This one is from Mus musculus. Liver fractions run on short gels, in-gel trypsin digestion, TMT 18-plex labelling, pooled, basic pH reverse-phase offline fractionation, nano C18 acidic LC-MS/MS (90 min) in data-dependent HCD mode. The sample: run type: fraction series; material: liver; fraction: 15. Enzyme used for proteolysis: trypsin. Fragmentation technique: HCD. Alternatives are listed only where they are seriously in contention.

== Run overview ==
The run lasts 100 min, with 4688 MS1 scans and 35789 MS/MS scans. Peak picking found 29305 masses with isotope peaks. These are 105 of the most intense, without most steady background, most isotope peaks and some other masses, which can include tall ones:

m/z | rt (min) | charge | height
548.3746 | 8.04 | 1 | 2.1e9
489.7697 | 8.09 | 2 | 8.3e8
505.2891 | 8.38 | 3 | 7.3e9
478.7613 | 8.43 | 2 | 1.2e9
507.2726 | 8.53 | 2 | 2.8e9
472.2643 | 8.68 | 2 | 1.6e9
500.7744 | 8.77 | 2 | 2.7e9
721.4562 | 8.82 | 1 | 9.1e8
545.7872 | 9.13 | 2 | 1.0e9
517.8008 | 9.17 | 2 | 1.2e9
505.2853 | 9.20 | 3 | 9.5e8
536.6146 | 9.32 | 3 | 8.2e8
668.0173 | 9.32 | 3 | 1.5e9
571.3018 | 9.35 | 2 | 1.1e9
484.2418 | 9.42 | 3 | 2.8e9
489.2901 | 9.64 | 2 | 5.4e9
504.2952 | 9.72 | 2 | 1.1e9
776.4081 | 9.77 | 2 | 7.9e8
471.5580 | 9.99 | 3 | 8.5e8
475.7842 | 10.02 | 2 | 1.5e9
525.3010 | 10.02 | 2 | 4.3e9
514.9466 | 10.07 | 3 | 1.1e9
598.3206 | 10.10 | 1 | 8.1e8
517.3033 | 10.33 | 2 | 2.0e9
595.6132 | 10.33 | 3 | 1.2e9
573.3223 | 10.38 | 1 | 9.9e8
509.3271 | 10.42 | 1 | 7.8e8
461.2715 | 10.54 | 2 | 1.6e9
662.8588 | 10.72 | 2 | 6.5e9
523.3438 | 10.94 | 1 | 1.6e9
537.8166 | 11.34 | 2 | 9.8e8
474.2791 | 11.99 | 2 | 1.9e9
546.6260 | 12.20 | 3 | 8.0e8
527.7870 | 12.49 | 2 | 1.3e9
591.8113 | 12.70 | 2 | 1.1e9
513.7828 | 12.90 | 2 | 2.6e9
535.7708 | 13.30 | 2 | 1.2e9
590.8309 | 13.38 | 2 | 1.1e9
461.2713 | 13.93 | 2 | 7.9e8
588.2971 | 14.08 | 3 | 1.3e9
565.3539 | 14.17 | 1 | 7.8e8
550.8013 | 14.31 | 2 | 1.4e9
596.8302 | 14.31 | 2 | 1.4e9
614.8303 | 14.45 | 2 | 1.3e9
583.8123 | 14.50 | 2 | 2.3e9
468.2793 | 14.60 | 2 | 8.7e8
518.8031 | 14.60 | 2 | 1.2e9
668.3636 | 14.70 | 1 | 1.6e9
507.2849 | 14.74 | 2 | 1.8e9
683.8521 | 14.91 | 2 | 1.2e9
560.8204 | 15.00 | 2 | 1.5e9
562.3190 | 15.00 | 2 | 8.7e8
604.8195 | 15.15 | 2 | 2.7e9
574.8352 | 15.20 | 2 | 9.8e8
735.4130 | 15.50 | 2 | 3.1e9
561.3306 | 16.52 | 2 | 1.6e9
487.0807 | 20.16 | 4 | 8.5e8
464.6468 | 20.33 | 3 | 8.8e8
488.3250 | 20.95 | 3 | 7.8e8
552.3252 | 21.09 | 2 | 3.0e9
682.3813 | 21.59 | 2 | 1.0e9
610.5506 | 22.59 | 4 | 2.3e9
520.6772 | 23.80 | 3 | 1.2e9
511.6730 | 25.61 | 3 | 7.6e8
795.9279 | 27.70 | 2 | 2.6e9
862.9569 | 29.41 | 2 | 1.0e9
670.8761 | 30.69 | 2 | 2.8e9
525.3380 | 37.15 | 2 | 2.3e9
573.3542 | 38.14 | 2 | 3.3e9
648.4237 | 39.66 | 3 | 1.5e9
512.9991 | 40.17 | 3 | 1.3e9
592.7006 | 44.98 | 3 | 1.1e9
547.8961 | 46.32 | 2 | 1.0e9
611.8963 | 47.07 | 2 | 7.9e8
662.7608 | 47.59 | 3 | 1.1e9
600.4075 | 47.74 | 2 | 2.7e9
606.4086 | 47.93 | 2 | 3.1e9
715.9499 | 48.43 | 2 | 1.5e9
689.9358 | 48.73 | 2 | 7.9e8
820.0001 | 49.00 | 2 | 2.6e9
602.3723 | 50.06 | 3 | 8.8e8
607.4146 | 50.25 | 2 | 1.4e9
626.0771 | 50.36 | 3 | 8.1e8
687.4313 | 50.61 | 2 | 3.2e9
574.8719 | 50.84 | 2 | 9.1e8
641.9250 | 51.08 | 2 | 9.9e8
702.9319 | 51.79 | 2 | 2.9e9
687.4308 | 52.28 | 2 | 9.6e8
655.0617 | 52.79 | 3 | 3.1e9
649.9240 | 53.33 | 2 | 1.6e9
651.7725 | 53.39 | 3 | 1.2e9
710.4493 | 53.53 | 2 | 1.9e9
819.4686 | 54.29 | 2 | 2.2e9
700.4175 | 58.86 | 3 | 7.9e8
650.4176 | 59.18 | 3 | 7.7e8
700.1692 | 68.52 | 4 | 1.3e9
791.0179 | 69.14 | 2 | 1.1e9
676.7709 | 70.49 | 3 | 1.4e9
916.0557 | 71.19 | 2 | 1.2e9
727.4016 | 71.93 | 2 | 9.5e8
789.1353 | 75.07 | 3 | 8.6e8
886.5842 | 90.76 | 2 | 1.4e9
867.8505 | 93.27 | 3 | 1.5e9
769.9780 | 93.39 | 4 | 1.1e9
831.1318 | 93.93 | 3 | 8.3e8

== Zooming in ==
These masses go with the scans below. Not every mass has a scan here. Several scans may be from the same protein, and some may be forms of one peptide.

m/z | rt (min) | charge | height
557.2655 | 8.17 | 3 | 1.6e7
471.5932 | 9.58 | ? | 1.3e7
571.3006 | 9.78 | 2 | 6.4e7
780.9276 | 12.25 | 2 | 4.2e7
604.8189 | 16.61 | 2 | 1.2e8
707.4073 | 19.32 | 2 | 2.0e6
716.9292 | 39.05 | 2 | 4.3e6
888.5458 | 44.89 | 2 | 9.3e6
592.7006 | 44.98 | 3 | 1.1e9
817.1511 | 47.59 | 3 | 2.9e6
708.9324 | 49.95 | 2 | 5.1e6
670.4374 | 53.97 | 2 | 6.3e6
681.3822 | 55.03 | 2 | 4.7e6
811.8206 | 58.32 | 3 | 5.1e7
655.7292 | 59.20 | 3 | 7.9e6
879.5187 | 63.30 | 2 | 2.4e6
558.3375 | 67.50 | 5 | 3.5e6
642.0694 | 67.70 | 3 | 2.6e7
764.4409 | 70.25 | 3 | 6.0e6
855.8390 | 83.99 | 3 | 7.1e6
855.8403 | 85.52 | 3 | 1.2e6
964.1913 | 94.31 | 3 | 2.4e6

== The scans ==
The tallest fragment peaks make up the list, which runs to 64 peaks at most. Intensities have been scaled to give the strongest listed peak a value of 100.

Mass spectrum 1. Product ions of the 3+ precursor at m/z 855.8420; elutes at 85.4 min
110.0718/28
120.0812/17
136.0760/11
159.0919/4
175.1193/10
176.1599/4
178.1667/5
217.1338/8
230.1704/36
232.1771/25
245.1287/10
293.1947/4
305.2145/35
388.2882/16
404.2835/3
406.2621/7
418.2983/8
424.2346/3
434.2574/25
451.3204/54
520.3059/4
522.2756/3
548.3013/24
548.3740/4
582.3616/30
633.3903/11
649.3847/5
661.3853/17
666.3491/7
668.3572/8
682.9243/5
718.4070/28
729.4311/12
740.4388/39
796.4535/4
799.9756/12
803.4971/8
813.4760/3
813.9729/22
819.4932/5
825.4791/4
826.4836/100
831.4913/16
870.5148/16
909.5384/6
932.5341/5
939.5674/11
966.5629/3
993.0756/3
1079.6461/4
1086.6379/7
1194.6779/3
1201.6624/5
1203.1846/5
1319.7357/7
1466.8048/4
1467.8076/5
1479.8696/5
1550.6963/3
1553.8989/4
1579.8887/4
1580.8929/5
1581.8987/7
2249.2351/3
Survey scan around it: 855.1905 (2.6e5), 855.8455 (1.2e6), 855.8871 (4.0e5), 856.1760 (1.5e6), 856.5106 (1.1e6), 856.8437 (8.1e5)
Assigned peaks: imm. F at 120.08, internal PF-CO at 217.13, internal PF at 245.13, tag ion at 305.21, a1+ at 406.26, b1+ at 434.26, y1+ at 451.32, a2+ at 520.31, b2+ at 548.30, y2+ at 582.36, a3+ at 633.39, internal TK(tmtpro)D at 649.38, b3+ at 661.39, b7++ at 682.92, b4+ at 718.41, y3+ at 729.43, b8++ at 740.44, internal TK(tmtpro)DF at 796.45, a5+ at 803.50, b5-H2O+ at 813.48, b9++ at 813.97, y4+ at 826.48, b5+ at 831.49, b10++ at 870.51, b6+ at 932.53, y5+ at 939.57, y6+ at 1086.64, y7+ at 1201.66, b8+ at 1479.87
Proposed peptide: (tmtpro)-ENLGITK(tmtpro)DFLPFMK(tmtpro)
Assignment confidence: secure, 99%
Close rivals: none
Protein: Solute carrier organic anion transporter family member 1A1 (Slco1a1, Q9QXZ6)

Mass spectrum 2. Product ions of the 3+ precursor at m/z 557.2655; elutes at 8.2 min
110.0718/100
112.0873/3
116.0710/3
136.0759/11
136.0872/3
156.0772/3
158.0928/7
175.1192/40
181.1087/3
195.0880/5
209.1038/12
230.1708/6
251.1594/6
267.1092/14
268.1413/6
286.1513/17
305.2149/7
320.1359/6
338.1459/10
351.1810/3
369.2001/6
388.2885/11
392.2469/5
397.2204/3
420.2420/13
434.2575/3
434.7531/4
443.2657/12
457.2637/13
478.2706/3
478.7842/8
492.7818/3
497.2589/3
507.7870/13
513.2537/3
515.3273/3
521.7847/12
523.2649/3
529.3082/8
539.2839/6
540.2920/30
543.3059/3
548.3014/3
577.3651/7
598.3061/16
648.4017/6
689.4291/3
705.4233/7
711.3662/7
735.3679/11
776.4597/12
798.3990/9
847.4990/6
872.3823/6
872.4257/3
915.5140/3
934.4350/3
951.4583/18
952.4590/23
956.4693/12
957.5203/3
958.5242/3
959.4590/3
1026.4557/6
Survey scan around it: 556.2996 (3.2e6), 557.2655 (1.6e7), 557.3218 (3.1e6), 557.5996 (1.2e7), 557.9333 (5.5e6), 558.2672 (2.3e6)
Assigned peaks: imm. H at 110.07, imm. R-NH3 at 112.09, y1-NH3+ at 158.09, y1+ at 175.12, tag ion at 305.21, b4++ at 351.18, y3+ at 369.20, b1+ at 392.25, y5+ at 513.25, b2+ at 529.31, y9+ at 872.38, y11+ at 1026.46
Proposed peptide: (tmtpro)-SHDGPGGNMGSGHR
Assignment confidence: secure, 99%
Close rivals: none
Protein: Serine/threonine-protein phosphatase 1 regulatory subunit 10 (Ppp1r10, Q80W00)

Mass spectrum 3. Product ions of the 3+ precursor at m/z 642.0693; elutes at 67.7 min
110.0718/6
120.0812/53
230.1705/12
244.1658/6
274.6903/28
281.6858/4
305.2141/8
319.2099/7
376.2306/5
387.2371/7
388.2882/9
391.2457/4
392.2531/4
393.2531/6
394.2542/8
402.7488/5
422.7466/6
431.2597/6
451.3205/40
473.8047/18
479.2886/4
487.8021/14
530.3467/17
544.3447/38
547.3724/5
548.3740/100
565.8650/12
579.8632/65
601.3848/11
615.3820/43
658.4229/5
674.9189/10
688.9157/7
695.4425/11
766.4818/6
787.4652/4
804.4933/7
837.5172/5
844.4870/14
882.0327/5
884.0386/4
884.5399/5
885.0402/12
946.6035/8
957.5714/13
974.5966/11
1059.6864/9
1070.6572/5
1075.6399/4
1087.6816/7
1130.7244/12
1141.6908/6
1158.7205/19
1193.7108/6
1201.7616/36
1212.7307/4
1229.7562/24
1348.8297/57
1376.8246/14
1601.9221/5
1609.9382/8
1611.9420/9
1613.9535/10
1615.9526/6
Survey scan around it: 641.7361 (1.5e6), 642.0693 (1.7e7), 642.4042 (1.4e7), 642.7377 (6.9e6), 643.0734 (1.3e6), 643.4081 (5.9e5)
Assigned peaks: imm. F at 120.08, y2++ at 274.69, b2++ at 281.69, tag ion at 305.21, b4++ at 402.75, b5-NH3++ at 422.75, b5++ at 431.26, y1+ at 451.32, b6-NH3++ at 479.29, b6++ at 487.80, b7++ at 544.34, y2+ at 548.37, b8++ at 579.86, b9++ at 615.38, b3-NH3+ at 658.42, b10++ at 688.92, y3+ at 695.44, y4+ at 766.48, b4-NH3+ at 787.47, b4+ at 804.49, y5+ at 837.52, b5-NH3+ at 844.49, a6+ at 946.60, b6-NH3+ at 957.57, b6+ at 974.60, a7+ at 1059.69, b7-NH3+ at 1070.66, b7+ at 1087.68, a8+ at 1130.72, b8-NH3+ at 1141.69, b8+ at 1158.72, a9+ at 1201.76, b9-NH3+ at 1212.73, b9+ at 1229.76, a10+ at 1348.83, b10+ at 1376.82
Proposed peptide: (tmtpro)-TRIEGLLAAFPK(tmtpro)
Assignment confidence: secure, 99%
Close rivals: none
Protein: Coatomer subunit delta (Arcn1, Q5XJY5)

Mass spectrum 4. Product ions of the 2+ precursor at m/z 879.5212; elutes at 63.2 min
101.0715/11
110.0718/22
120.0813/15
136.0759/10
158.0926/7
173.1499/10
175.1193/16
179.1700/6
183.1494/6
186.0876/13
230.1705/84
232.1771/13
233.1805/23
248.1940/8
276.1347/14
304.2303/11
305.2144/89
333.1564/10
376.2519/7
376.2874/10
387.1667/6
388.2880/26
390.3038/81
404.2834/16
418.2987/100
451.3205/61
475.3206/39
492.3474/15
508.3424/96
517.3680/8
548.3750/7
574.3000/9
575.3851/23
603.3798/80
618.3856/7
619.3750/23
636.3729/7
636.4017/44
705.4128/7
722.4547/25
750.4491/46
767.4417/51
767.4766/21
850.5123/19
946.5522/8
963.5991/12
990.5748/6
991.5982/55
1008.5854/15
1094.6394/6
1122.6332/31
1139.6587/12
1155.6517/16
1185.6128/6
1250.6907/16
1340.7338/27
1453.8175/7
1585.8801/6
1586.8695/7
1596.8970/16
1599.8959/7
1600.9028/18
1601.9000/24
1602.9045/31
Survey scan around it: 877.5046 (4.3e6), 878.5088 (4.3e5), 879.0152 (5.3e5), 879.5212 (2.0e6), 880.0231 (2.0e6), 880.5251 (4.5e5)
Assigned peaks: imm. Q at 101.07, imm. F at 120.08, internal GQ-CO at 158.09, internal GQ at 186.09, internal QF at 276.13, tag ion at 305.21, internal GQF at 333.16, a1+ at 390.30, b1+ at 418.30, y1+ at 451.32, b2+ at 475.32, y2+ at 508.34, a3+ at 575.39, b3+ at 603.38, y3-NH3+ at 619.38, y3+ at 636.40, a4+ at 722.45, b4+ at 750.45, y4+ at 767.44, a6+ at 963.60, b6+ at 991.60, y6+ at 1008.59, a7+ at 1094.64, b7+ at 1122.63, y7+ at 1155.65, b8+ at 1250.69, y9+ at 1340.73
Proposed peptide: (tmtpro)-IGQFQLMQGK(tmtpro)
Assignment confidence: secure, 99%
Close rivals: none
Protein: Isovaleryl-CoA dehydrogenase, mitochondrial (Ivd, Q9JHI5)

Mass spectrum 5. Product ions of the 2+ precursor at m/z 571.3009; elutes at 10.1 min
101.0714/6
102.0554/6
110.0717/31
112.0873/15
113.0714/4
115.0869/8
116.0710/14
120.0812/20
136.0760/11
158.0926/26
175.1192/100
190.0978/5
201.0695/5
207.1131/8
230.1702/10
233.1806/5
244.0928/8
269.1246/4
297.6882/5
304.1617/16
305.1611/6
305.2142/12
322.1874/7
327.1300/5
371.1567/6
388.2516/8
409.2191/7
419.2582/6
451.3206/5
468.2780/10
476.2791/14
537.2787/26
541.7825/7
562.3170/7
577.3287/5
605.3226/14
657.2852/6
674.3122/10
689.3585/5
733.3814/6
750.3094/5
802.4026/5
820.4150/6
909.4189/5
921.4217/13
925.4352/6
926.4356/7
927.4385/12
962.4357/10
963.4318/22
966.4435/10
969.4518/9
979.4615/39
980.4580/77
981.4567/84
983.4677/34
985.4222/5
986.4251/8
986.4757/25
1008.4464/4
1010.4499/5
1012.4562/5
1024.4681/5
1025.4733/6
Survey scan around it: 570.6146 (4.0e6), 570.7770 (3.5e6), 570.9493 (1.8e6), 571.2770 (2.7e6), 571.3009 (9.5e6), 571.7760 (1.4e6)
Assigned peaks: imm. Q at 101.07, imm. E at 102.06, imm. R-NH3 at 112.09, imm. F at 120.08, y1-NH3+ at 158.09, y1+ at 175.12, y2-NH3+ at 305.16, tag ion at 305.21, y2+ at 322.19, y3+ at 409.22, b2+ at 476.28, y4+ at 537.28, a3+ at 577.33, b3+ at 605.32, b4+ at 733.38, b5-H2O+ at 802.40, b5+ at 820.42
Proposed peptide: (tmtpro)-GNEQSFR
Assignment confidence: secure, 99%
Close rivals: none
Protein: H-2 class I histocompatibility antigen, D-D alpha chain (H2-D1, P01900) (or a close relative)

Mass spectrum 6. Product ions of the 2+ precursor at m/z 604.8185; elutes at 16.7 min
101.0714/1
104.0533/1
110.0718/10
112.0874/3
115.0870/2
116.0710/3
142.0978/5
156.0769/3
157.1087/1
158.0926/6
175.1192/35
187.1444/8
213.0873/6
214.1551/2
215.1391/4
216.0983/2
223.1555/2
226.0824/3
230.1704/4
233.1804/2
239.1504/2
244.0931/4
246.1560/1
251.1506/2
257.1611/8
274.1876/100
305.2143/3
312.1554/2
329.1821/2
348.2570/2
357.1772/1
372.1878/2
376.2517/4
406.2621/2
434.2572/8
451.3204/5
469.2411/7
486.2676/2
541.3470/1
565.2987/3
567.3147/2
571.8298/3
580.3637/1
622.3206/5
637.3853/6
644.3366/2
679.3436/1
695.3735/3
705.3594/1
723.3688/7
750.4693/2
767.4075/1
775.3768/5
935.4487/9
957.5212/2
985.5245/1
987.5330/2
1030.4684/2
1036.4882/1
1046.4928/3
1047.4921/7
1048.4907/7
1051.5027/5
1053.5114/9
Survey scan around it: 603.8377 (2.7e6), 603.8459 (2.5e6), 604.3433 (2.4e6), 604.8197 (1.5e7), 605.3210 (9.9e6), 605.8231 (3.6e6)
Assigned peaks: imm. M at 104.05, imm. R-NH3 at 112.09, y1-H2O+ at 157.11, y1-NH3+ at 158.09, y1+ at 175.12, internal PD at 213.09, y2-NH3+ at 257.16, y2+ at 274.19, tag ion at 305.21, internal PDV at 312.16, y3-NH3+ at 372.19, a1+ at 406.26, b1+ at 434.26, y4-NH3+ at 469.24, y4+ at 486.27, b2+ at 565.30, b3+ at 622.32, y6+ at 644.34, a4+ at 695.37, b4-H2O+ at 705.36, b4+ at 723.37, y7+ at 775.38, b6+ at 935.45
Proposed peptide: (tmtpro)-EMGTPDVR
Assignment confidence: secure, 99%
Close rivals: none
Protein: Large ribosomal subunit protein eL31 (Rpl31, P62900)

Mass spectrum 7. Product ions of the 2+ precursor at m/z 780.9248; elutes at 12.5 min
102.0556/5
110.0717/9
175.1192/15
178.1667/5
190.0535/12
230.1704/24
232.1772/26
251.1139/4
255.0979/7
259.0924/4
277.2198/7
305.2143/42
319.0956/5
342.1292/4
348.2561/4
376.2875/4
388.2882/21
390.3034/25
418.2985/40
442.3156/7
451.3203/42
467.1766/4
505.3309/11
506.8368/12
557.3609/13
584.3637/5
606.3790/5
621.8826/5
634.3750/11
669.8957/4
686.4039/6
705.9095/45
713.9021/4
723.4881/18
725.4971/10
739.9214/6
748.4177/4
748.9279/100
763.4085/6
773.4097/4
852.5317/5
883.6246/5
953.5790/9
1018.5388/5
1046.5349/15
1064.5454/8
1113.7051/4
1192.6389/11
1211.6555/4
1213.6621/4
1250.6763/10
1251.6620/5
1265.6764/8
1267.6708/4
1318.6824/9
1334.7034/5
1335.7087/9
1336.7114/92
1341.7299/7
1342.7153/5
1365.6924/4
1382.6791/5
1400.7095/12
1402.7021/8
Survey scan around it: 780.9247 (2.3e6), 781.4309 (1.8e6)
Assigned peaks: imm. E at 102.06, b1+ at 190.05, b2-CH4SO+ at 255.10, tag ion at 305.21, b2+ at 319.10, y1+ at 451.32, y4++ at 557.36, y5++ at 621.88, y6++ at 686.40, p-CH4SO++ at 748.93, y2+ at 883.62, b6-CH4SO+ at 1046.53, y4+ at 1113.71
Proposed peptide: (ac)-M(ox)EETEK(tmtpro)K(tmtpro)
Assignment confidence: probable, 90%
Close rivals: none
Protein: Solute carrier organic anion transporter family member 1A1 (Slco1a1, Q9QXZ6)

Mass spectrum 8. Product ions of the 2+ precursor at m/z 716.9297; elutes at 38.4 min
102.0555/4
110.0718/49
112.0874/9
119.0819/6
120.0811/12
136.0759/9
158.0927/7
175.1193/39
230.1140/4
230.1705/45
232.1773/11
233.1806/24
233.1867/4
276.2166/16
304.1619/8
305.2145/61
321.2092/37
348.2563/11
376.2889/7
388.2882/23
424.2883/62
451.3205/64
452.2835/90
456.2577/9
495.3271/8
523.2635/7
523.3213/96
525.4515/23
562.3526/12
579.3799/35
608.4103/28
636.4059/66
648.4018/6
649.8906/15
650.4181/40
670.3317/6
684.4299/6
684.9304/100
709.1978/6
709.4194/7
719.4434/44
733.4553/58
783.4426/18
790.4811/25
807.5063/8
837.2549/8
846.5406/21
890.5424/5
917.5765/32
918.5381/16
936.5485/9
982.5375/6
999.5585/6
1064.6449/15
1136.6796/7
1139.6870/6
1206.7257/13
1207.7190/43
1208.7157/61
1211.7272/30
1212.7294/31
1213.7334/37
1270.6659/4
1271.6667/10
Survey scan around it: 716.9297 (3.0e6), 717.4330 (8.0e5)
Assigned peaks: imm. F at 120.08, tag ion at 305.21, a1+ at 424.29, y1+ at 451.32, b1+ at 452.28, a2+ at 495.33, b2+ at 523.32, y2-NH3+ at 562.35, y2+ at 579.38, a3+ at 608.41, b3+ at 636.41, y3+ at 650.42, p-CH4SO++ at 684.93, b4-CH4SO+ at 719.44, y4-CH4SO+ at 733.46, b4+ at 783.44, b5-CH4SO+ at 790.48, y5-CH4SO+ at 846.54, y6-CH4SO+ at 917.58, b6-CH4SO+ at 918.54, b6+ at 982.54
Proposed peptide: (tmtpro)-FALM(ox)AQK(tmtpro)
Assignment confidence: secure, 99%
Close rivals: none
Protein: Complex I assembly factor ACAD9, mitochondrial (Acad9, Q8JZN5)

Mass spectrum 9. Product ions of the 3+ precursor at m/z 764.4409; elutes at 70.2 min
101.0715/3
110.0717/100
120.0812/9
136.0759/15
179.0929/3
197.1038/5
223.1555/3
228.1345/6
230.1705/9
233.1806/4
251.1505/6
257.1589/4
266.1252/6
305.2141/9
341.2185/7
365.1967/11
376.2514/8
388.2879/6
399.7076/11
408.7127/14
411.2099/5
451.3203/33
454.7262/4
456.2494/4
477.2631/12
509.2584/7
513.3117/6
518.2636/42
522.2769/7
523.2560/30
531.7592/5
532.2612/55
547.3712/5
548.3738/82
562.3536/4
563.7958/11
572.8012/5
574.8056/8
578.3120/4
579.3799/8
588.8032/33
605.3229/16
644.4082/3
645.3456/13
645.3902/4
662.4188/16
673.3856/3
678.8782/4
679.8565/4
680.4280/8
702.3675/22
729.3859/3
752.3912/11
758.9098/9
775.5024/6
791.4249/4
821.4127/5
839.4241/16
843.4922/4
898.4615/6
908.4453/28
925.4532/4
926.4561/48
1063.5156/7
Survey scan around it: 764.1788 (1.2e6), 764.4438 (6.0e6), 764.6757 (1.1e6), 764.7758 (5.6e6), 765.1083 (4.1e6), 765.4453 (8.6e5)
Assigned peaks: imm. Q at 101.07, imm. H at 110.07, imm. F at 120.08, internal HL-CO at 223.16, internal IN at 228.13, internal HL at 251.15, tag ion at 305.21, internal LIN at 341.22, y1+ at 451.32, b2+ at 477.26, b7-H2O++ at 523.26, b7++ at 532.26, y2+ at 548.37, b8++ at 588.80, b3+ at 605.32, y3-H2O+ at 644.41, b9++ at 645.35, y3-NH3+ at 645.39, y3+ at 662.42, b10++ at 702.37, b4+ at 752.39, b11++ at 758.91, y4+ at 775.50, b5-H2O+ at 821.41, b5+ at 839.42, a6+ at 898.46, b6-H2O+ at 908.45, b6+ at 926.46, b7+ at 1063.52
Proposed peptide: (tmtpro)-GDQFSSHLINLLNPK(tmtpro)
Assignment confidence: secure, 99%
Close rivals: none
Protein: Phospholipase A-2-activating protein (Plaa, P27612)

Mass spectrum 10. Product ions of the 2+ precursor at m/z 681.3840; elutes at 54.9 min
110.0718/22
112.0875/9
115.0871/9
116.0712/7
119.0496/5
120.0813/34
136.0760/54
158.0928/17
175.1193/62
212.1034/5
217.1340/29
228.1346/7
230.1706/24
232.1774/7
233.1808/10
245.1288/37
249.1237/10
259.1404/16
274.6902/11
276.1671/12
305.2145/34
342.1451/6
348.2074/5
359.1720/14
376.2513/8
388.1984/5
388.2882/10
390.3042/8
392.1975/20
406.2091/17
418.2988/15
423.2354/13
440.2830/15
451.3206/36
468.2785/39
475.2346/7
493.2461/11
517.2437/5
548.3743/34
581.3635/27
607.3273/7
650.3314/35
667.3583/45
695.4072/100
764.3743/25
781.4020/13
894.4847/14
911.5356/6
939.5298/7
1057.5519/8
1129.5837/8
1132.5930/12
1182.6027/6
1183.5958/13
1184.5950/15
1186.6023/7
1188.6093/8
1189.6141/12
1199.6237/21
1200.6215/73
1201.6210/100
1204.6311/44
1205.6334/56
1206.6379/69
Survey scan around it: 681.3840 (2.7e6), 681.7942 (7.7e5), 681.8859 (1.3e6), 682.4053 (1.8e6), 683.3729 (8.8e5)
Assigned peaks: imm. R-NH3 at 112.09, imm. F at 120.08, imm. Y at 136.08, y1-NH3+ at 158.09, y1+ at 175.12, y2-NH3+ at 259.14, y2+ at 276.17, tag ion at 305.21, internal NPF at 359.17, internal PFF at 392.20, y3-NH3+ at 406.21, y3+ at 423.24, a1+ at 440.28, b1+ at 468.28, internal PFFT at 493.25, b2+ at 581.36, y5-NH3+ at 650.33, y5+ at 667.36, b3+ at 695.41, y6-NH3+ at 764.37, y6+ at 781.40, y7+ at 894.48, a5+ at 911.54, b5+ at 939.53
Proposed peptide: (tmtpro)-YLNPFFTR
Assignment confidence: secure, 99%
Close rivals: none
Protein: Sodium/hydrogen exchanger 8 (Slc9a8, Q8R4D1)

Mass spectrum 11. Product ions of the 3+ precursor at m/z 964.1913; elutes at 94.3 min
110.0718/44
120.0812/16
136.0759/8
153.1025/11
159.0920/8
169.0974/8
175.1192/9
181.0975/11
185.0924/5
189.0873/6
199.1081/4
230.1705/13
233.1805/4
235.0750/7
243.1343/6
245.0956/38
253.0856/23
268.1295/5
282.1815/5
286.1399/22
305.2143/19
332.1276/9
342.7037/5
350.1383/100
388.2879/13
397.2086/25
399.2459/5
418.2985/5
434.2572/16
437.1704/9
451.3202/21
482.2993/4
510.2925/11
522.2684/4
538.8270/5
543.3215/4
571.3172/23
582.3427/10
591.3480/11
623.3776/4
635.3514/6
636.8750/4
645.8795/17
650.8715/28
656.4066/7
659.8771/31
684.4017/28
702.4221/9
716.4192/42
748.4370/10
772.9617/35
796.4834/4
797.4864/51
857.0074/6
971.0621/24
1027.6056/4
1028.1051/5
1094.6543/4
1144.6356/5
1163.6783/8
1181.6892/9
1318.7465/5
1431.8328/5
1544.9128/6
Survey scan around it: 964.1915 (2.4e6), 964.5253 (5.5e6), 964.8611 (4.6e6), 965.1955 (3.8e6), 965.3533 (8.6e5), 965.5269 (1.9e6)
Assigned peaks: imm. H at 110.07, internal PA at 169.10, internal PS at 185.09, y2-CH4SO+ at 189.09, y2-H2O+ at 235.08, internal LE at 243.13, internal PM(ox) at 245.10, y2+ at 253.09, internal LPA at 282.18, y3-CH4SO+ at 286.14, tag ion at 305.21, y3-H2O+ at 332.13, b3++ at 342.70, y3+ at 350.14, internal PALD at 397.21, b4++ at 399.25, b1+ at 434.26, y4+ at 437.17, internal PALDL at 510.29, internal PSLSH at 522.27, b7-H2O++ at 538.83, a2+ at 543.32, b2+ at 571.32, b8-H2O++ at 582.34, b8++ at 591.35, internal PALDLL at 623.38, internal PSLSHL at 635.35, b9-H2O++ at 650.87, a3+ at 656.41, b9++ at 659.88, b3+ at 684.40, b10++ at 716.42, b11++ at 772.96, b4+ at 797.49, b13++ at 857.01, b15++ at 971.06, b16++ at 1027.61, b16++ iso1 at 1028.11, b7+ at 1094.65, b8-H2O+ at 1163.68, b8+ at 1181.69, b9+ at 1318.75, b10+ at 1431.83, b11+ at 1544.91
Proposed peptide: (tmtpro)-EHILPSLSHLLPALDLLEASSPM(ox)S
Assignment confidence: secure, 99%
Close rivals: none
Protein: Haloacid dehalogenase-like hydrolase domain-containing protein 3 (Hdhd3, Q9CYW4)

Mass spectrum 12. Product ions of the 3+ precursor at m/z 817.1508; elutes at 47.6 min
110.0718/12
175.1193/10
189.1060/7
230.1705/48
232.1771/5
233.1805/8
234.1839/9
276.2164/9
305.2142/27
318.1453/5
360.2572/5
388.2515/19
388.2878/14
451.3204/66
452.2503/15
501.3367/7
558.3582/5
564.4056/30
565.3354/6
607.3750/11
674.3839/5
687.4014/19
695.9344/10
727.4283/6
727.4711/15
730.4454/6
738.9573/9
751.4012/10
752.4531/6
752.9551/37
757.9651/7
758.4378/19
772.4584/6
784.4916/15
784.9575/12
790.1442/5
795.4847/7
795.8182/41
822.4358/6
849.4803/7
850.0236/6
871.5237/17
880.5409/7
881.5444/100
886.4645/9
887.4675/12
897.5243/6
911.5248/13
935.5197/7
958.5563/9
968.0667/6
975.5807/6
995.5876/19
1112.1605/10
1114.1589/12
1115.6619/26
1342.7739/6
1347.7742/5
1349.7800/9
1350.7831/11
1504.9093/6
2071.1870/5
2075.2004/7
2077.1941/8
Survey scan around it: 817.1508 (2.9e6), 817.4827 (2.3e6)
Assigned peaks: tag ion at 305.21, internal PGY at 318.15, y1+ at 451.32, b1+ at 452.25, b2-CH4SO+ at 501.34, b3-CH4SO+ at 558.36, y2+ at 564.41, b2+ at 565.34, b4-CH4SO+ at 687.40, y3+ at 727.47, b4+ at 751.40, y8++ at 757.97, b5-CH4SO+ at 758.44, y4+ at 784.49, b9++ at 784.96, p-CH4SO+++ at 795.82, b5+ at 822.44, y10++ at 850.02, b6-CH4SO+ at 871.52, y5+ at 881.54, b6+ at 935.52, b7-CH4SO+ at 958.56, y6+ at 995.59, b9-CH4SO+ at 1504.91
Proposed peptide: (tmtpro)-M(ox)LGEALSK(tmtpro)NPGYIK(tmtpro)
Assignment confidence: secure, 99%
Close rivals: none
Protein: Prohibitin-2 (Phb2, O35129)

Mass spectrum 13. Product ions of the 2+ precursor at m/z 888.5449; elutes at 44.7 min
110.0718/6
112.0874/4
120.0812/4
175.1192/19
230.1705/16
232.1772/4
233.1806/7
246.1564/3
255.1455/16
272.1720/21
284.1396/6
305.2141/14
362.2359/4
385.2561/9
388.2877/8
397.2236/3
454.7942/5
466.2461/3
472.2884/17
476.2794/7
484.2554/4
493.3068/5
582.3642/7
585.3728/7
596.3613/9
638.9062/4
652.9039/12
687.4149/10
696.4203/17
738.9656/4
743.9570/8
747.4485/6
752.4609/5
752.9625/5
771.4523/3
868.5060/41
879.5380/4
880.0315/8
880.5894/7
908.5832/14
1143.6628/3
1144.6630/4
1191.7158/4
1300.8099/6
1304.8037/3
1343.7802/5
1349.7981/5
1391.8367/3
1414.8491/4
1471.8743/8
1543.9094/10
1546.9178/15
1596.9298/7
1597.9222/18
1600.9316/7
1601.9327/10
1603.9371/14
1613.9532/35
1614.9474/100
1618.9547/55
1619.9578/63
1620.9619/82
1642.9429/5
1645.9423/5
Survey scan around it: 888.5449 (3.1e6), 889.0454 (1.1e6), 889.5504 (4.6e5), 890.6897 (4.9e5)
Assigned peaks: imm. R-NH3 at 112.09, y1+ at 175.12, y2-NH3+ at 255.15, y2+ at 272.17, tag ion at 305.21, b1+ at 362.24, y3+ at 385.26, internal PWI at 397.22, y4+ at 472.29, b2+ at 476.28, internal PWIS at 484.26, y5+ at 585.37, b5++ at 596.36, b6++ at 652.90, b7-H2O++ at 687.41, b7++ at 696.42, b8-H2O++ at 743.96, b8++ at 752.96, y6+ at 771.45, y7+ at 868.51, p-H2O++ at 879.54, p-NH3++ at 880.03, a3+ at 880.59, b3+ at 908.58, b5+ at 1191.72, y8+ at 1300.81, b6+ at 1304.80, b7+ at 1391.84, y9+ at 1414.85
Proposed peptide: (tmtpro)-GNK(tmtpro)PWISLPR
Assignment confidence: secure, 99%
Close rivals: none
Protein: Small ribosomal subunit protein eS4 (Rps4x, P62702)

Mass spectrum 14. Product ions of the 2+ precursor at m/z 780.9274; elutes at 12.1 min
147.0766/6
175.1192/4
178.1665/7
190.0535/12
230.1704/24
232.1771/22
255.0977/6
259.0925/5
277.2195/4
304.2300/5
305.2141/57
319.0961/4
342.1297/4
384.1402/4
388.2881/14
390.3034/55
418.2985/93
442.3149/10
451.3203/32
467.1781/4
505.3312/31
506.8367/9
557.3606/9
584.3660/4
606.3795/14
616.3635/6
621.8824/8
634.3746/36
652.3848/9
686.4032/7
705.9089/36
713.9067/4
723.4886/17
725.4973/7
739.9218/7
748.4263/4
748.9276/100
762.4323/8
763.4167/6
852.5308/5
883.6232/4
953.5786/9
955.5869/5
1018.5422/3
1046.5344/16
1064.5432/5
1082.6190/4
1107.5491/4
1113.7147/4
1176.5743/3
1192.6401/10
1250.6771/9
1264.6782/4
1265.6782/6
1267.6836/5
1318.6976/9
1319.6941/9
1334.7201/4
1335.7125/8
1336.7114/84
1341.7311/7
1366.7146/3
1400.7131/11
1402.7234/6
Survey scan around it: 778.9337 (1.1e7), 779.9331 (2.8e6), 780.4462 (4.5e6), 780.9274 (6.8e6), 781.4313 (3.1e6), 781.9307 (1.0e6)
The same precursor as scan 7 and at about the same time. The peaks in common include scan 7's b1+, b2+, y1+, y2+, y4+, y4++, y5++ and y6++.
Assigned peaks: b1+ at 190.05, b2-CH4SO+ at 255.10, tag ion at 305.21, b2+ at 319.10, b3-CH4SO+ at 384.14, y1+ at 451.32, y4++ at 557.36, y5++ at 621.88, y6++ at 686.40, p-CH4SO++ at 748.93, y2+ at 883.62, b6-CH4SO+ at 1046.53, y4+ at 1113.71
Proposed peptide: (ac)-M(ox)EETEK(tmtpro)K(tmtpro)
Assignment confidence: probable, 90%
Close rivals: none
Protein: Solute carrier organic anion transporter family member 1A1 (Slco1a1, Q9QXZ6)

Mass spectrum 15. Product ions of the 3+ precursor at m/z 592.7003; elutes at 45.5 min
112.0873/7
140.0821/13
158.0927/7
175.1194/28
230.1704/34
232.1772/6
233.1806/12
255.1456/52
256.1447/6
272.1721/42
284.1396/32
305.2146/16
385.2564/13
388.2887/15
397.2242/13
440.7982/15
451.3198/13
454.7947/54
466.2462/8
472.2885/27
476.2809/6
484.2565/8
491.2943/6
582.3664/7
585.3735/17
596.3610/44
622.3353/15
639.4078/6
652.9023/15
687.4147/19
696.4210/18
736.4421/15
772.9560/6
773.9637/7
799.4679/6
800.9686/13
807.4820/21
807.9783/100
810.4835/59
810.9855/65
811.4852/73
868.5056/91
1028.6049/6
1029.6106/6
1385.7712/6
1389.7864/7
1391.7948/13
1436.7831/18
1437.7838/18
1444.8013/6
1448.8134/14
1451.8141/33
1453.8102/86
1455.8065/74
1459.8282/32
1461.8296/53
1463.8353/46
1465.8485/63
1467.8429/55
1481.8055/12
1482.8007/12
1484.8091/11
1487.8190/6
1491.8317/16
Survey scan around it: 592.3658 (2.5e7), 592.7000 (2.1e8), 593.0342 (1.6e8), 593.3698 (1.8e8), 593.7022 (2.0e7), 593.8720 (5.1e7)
The same neutral mass as scan 13, at another charge. Shared peaks include that scan's b6++, b7++, y1+, y2+, y3+, y4+, y5+ and y7+.
Assigned peaks: imm. R-NH3 at 112.09, y1-NH3+ at 158.09, y1+ at 175.12, y2-NH3+ at 255.15, y2+ at 272.17, tag ion at 305.21, y3+ at 385.26, internal PWI at 397.22, b3++ at 454.79, y4+ at 472.29, b2+ at 476.28, internal PWIS at 484.26, y5+ at 585.37, b5++ at 596.36, b6++ at 652.90, b7-H2O++ at 687.41, b7++ at 696.42, y7+ at 868.51
Proposed peptide: (tmtpro)-GNK(tmtpro)PWISLPR
Assignment confidence: secure, 99%
Close rivals: none
Protein: Small ribosomal subunit protein eS4 (Rps4x, P62702)

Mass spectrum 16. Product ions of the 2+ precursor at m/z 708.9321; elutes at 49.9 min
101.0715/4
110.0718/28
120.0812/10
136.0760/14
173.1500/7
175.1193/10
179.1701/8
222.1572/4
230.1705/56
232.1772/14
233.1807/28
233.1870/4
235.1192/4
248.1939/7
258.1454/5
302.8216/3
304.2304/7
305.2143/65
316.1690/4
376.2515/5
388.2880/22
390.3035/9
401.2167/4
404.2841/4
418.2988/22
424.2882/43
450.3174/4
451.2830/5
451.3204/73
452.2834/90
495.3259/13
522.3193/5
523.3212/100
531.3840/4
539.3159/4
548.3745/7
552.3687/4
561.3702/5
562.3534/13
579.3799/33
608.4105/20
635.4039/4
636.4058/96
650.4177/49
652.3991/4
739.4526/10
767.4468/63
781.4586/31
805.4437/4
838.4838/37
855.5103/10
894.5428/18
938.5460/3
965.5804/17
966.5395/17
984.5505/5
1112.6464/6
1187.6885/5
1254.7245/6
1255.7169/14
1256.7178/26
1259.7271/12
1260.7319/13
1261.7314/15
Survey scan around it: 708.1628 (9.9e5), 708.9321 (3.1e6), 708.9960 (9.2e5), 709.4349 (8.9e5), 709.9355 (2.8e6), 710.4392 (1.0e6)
Against scan 8, the neutral mass is about 16.00 Da lighter. Shared peaks include that scan's b1+, b2+, b3+, y1+, y2+ and y3+. Moved by the same mass: scan 8's b4+ to 767.45, b6+ to 966.54.
Assigned peaks: imm. Q at 101.07, imm. F at 120.08, tag ion at 305.21, internal ALM at 316.17, a1+ at 424.29, y1+ at 451.32, b1+ at 452.28, a2+ at 495.33, b2+ at 523.32, y2-H2O+ at 561.37, y2-NH3+ at 562.35, y2+ at 579.38, a3+ at 608.41, b3+ at 636.41, y3+ at 650.42, a4+ at 739.45, b4+ at 767.45, y4+ at 781.46, b5+ at 838.48, y5+ at 894.54, a6+ at 938.55, y6+ at 965.58, b6+ at 966.54
Proposed peptide: (tmtpro)-FALMAQK(tmtpro)
Assignment confidence: secure, 99%
Close rivals: none
Protein: Complex I assembly factor ACAD9, mitochondrial (Acad9, Q8JZN5)

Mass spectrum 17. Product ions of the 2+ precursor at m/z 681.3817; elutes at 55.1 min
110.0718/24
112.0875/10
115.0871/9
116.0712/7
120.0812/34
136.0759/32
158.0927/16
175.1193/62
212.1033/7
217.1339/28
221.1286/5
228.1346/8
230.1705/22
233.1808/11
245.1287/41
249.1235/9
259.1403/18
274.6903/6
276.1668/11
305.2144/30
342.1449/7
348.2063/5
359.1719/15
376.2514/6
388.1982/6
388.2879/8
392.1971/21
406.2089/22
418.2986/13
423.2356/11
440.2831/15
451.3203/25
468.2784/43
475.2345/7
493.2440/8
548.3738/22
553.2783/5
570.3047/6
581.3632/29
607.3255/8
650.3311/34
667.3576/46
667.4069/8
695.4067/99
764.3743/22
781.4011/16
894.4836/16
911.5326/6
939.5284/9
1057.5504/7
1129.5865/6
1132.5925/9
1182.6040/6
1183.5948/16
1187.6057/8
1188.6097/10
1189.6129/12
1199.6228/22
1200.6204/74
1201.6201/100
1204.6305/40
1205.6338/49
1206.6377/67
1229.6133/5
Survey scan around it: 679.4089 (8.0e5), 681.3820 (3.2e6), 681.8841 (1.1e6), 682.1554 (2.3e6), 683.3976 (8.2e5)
Same precursor as scan 10 and at about the same time. Shared peaks include scan 10's b3+, b5+, y1+, y2+, y3+, y5+, y6+ and y7+.
Assigned peaks: imm. R-NH3 at 112.09, imm. F at 120.08, imm. Y at 136.08, y1-NH3+ at 158.09, y1+ at 175.12, internal NP at 212.10, internal PF-CO at 217.13, internal FT-CO at 221.13, internal LN at 228.13, internal PF at 245.13, internal FT at 249.12, y2-NH3+ at 259.14, y2+ at 276.17, tag ion at 305.21, internal NPF at 359.17, internal PFF at 392.20, y3-NH3+ at 406.21, y3+ at 423.24, a1+ at 440.28, b1+ at 468.28, internal PFFT at 493.24, y4-NH3+ at 553.28, y4+ at 570.30, b2+ at 581.36, y5-NH3+ at 650.33, y5+ at 667.36, a3+ at 667.41, b3+ at 695.41, y6-NH3+ at 764.37, y6+ at 781.40, y7+ at 894.48, a5+ at 911.53, b5+ at 939.53
Proposed peptide: (tmtpro)-YLNPFFTR
Assignment confidence: secure, 99%
Close rivals: none
Protein: Sodium/hydrogen exchanger 8 (Slc9a8, Q8R4D1)

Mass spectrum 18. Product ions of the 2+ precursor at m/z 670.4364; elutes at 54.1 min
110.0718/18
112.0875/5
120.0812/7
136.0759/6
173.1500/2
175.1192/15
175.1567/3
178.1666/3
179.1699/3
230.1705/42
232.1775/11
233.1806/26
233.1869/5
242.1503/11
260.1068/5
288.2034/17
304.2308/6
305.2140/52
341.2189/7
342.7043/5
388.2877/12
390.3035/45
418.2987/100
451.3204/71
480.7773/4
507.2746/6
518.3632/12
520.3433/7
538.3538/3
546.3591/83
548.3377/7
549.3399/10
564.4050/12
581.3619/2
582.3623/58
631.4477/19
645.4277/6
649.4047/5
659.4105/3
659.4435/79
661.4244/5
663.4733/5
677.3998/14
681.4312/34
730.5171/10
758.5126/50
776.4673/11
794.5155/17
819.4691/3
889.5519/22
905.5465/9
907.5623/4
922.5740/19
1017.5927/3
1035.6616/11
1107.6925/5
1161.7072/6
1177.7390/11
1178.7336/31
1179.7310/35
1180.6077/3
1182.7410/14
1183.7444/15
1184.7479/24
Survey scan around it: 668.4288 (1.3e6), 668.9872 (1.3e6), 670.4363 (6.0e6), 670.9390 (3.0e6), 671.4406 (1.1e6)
Assigned peaks: internal MGA at 260.11, tag ion at 305.21, internal GAVI at 341.22, a1+ at 390.30, b1+ at 418.30, y1+ at 451.32, b2+ at 549.34, y2+ at 564.41, a4+ at 649.40, p-H2O++ at 661.42, y3+ at 663.47, b4+ at 677.40, b5+ at 776.47, b6+ at 889.55, y6-NH3+ at 905.55, y6+ at 922.57
Proposed peptide: (tmtpro)-LMGAVIK(tmtpro)
Assignment confidence: favoured, 70%
Close rivals: something else, outside chance, 30%
Protein: Sodium/hydrogen exchanger 8 (Slc9a8, Q8R4D1) (or a close relative), if the peptide is right

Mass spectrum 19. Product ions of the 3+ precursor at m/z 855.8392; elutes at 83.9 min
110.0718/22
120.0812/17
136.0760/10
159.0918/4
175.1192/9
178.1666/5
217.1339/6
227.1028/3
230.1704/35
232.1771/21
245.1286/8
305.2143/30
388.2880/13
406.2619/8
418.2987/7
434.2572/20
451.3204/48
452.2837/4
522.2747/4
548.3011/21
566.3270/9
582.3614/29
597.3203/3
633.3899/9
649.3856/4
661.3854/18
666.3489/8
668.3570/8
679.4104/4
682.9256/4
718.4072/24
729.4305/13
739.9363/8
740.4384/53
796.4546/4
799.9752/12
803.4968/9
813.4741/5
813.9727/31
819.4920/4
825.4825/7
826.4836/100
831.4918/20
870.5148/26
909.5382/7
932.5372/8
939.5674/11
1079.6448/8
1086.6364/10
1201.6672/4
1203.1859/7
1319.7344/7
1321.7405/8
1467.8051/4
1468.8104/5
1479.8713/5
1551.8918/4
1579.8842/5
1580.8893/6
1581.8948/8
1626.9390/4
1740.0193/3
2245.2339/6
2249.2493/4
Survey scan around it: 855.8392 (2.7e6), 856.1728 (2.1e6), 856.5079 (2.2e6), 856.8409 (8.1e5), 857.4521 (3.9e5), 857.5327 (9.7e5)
Same precursor as scan 1, but 2 min earlier. Shared peaks include that scan's b10++, y1+, y2+, y3+, y4+, y5+, y6+ and y7+.
Assigned peaks: imm. F at 120.08, internal PF-CO at 217.13, internal PF at 245.13, tag ion at 305.21, a1+ at 406.26, b1+ at 434.26, y1+ at 451.32, b2+ at 548.30, y2+ at 582.36, a3+ at 633.39, internal TK(tmtpro)D at 649.39, b3+ at 661.39, b7++ at 682.93, b4+ at 718.41, y3+ at 729.43, b8++ at 740.44, internal TK(tmtpro)DF at 796.45, a5+ at 803.50, b5-H2O+ at 813.47, b9++ at 813.97, y4+ at 826.48, b5+ at 831.49, b10++ at 870.51, b6+ at 932.54, y5+ at 939.57, y6+ at 1086.64, y7+ at 1201.67, b8+ at 1479.87, b9+ at 1626.94, b10+ at 1740.02
Proposed peptide: (tmtpro)-ENLGITK(tmtpro)DFLPFMK(tmtpro)
Assignment confidence: secure, 99%
Close rivals: none
Protein: Solute carrier organic anion transporter family member 1A1 (Slco1a1, Q9QXZ6)

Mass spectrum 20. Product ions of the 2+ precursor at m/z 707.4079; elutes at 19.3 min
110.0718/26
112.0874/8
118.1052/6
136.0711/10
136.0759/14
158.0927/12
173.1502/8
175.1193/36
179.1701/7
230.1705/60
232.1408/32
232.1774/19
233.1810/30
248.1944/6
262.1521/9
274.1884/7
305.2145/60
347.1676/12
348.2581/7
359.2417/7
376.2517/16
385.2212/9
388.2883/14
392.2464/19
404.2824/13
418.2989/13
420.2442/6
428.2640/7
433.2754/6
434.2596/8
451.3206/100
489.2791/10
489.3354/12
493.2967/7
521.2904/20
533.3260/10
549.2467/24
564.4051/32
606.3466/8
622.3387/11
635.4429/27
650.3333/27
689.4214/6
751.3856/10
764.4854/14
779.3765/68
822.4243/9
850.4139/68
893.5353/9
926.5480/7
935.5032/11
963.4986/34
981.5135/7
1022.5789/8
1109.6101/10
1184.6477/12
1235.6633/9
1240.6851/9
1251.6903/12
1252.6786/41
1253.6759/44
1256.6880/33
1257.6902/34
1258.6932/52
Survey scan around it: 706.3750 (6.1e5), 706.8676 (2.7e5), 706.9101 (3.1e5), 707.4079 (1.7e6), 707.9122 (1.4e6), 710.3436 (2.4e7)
Assigned peaks: tag ion at 305.21, b1+ at 392.25, y1+ at 451.32, a2+ at 493.30, b2+ at 521.29, y2+ at 564.41, a3+ at 622.34, y3+ at 635.44, b3+ at 650.33, a4+ at 751.39, y4+ at 764.49, b4+ at 779.38, a5+ at 822.42, b5+ at 850.41, y5+ at 893.54, a6+ at 935.50, b6+ at 963.50, y6+ at 1022.58
Proposed peptide: (tmtpro)-SEEEALK(tmtpro)
Assignment confidence: secure, 99%
Close rivals: none
Protein: Phosphatidylinositol 4,5-bisphosphate 3-kinase catalytic subunit beta isoform (Pik3cb, Q8BTI9)

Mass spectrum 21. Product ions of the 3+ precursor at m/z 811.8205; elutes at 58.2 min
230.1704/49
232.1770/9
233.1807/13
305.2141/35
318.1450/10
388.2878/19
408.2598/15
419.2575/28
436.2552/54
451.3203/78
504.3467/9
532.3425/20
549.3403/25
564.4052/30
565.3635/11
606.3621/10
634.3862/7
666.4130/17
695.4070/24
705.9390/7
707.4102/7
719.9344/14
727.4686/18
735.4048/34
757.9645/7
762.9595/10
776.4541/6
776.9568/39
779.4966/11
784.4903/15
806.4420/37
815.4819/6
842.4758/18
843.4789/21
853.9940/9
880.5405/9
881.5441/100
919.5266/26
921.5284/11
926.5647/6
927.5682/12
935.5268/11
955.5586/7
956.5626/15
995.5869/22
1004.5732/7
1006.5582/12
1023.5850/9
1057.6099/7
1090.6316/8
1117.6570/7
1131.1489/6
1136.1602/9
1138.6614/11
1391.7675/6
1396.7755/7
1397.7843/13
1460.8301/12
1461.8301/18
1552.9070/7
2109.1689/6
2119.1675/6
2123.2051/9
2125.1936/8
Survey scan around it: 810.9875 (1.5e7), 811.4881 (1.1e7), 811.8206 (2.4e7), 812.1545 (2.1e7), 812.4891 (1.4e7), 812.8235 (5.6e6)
Relative to scan 12, the neutral mass is about 15.99 Da lighter. Recurring here: that scan's y1+, y2+, y3+, y4+, y5+, y6+ and y8++. Shifted by that mass: that scan's b1+ to 436.26, b2+ to 549.34, b4+ to 735.40, b5+ to 806.44, b6+ to 919.53.
Assigned peaks: tag ion at 305.21, internal PGY at 318.15, a1+ at 408.26, b1+ at 436.26, y1+ at 451.32, b2+ at 549.34, y2+ at 564.41, b3+ at 606.36, internal SK(tmtpro)N at 634.39, y7-NH3++ at 705.94, a4+ at 707.41, b8++ at 719.93, y3+ at 727.47, b4+ at 735.40, y8++ at 757.96, b9++ at 776.96, y4+ at 784.49, b5+ at 806.44, b11++ at 853.99, y5+ at 881.54, b6+ at 919.53, b12++ at 935.53, y6+ at 995.59, b7+ at 1006.56, b9+ at 1552.91
Proposed peptide: (tmtpro)-MLGEALSK(tmtpro)NPGYIK(tmtpro)
Assignment confidence: secure, 99%
Close rivals: none
Protein: Prohibitin-2 (Phb2, O35129)
Probable co-eluting peptide: (tmtpro)-NLYFLTNK(tmtpro) [z=2] - b2+ at 532.34, y2+ at 565.36, y3+ at 666.41, b3+ at 695.41, y4+ at 779.50, b4+ at 842.48, y5+ at 926.56, b5+ at 955.56

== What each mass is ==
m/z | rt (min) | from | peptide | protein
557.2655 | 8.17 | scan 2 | (tmtpro)-SHDGPGGNMGSGHR | Ppp1r10
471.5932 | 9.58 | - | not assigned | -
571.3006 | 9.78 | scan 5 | (tmtpro)-GNEQSFR | H2-D1 (or a close relative)
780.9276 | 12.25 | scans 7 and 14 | (ac)-M(ox)EETEK(tmtpro)K(tmtpro) | Slco1a1
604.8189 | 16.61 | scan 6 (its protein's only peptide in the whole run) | (tmtpro)-EMGTPDVR | Rpl31 (rests on one peptide)
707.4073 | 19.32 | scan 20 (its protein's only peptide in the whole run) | (tmtpro)-SEEEALK(tmtpro) | Pik3cb (rests on one peptide)
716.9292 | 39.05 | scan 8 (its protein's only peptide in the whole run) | (tmtpro)-FALM(ox)AQK(tmtpro) | Acad9 (rests on one peptide)
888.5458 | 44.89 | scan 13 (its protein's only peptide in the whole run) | (tmtpro)-GNK(tmtpro)PWISLPR | Rps4x (rests on one peptide)
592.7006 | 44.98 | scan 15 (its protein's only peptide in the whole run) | (tmtpro)-GNK(tmtpro)PWISLPR | Rps4x (rests on one peptide)
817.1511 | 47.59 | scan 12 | (tmtpro)-M(ox)LGEALSK(tmtpro)NPGYIK(tmtpro) | Phb2
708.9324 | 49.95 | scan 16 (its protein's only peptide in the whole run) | (tmtpro)-FALMAQK(tmtpro) | Acad9 (rests on one peptide)
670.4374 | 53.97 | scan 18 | (tmtpro)-LMGAVIK(tmtpro) (uncertain) | Slc9a8 (or a close relative), if the peptide is right
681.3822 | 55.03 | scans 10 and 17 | (tmtpro)-YLNPFFTR | Slc9a8
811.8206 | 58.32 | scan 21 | (tmtpro)-MLGEALSK(tmtpro)NPGYIK(tmtpro) | Phb2
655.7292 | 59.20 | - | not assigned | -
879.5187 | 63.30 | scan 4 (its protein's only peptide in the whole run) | (tmtpro)-IGQFQLMQGK(tmtpro) | Ivd (rests on one peptide)
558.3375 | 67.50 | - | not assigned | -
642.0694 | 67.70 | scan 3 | (tmtpro)-TRIEGLLAAFPK(tmtpro) | Arcn1
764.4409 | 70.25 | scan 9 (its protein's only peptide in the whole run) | (tmtpro)-GDQFSSHLINLLNPK(tmtpro) | Plaa (rests on one peptide)
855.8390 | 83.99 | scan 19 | (tmtpro)-ENLGITK(tmtpro)DFLPFMK(tmtpro) | Slco1a1
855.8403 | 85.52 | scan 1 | (tmtpro)-ENLGITK(tmtpro)DFLPFMK(tmtpro) | Slco1a1
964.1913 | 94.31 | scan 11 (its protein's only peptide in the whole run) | (tmtpro)-EHILPSLSHLLPALDLLEASSPM(ox)S | Hdhd3 (rests on one peptide)

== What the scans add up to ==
- Scans 1, 7, 14 and 19: 2 peptides of Solute carrier organic anion transporter family member 1A1 (Slco1a1, Q9QXZ6). These scans cover residues 1-7 and 297-310 of its 670 residues.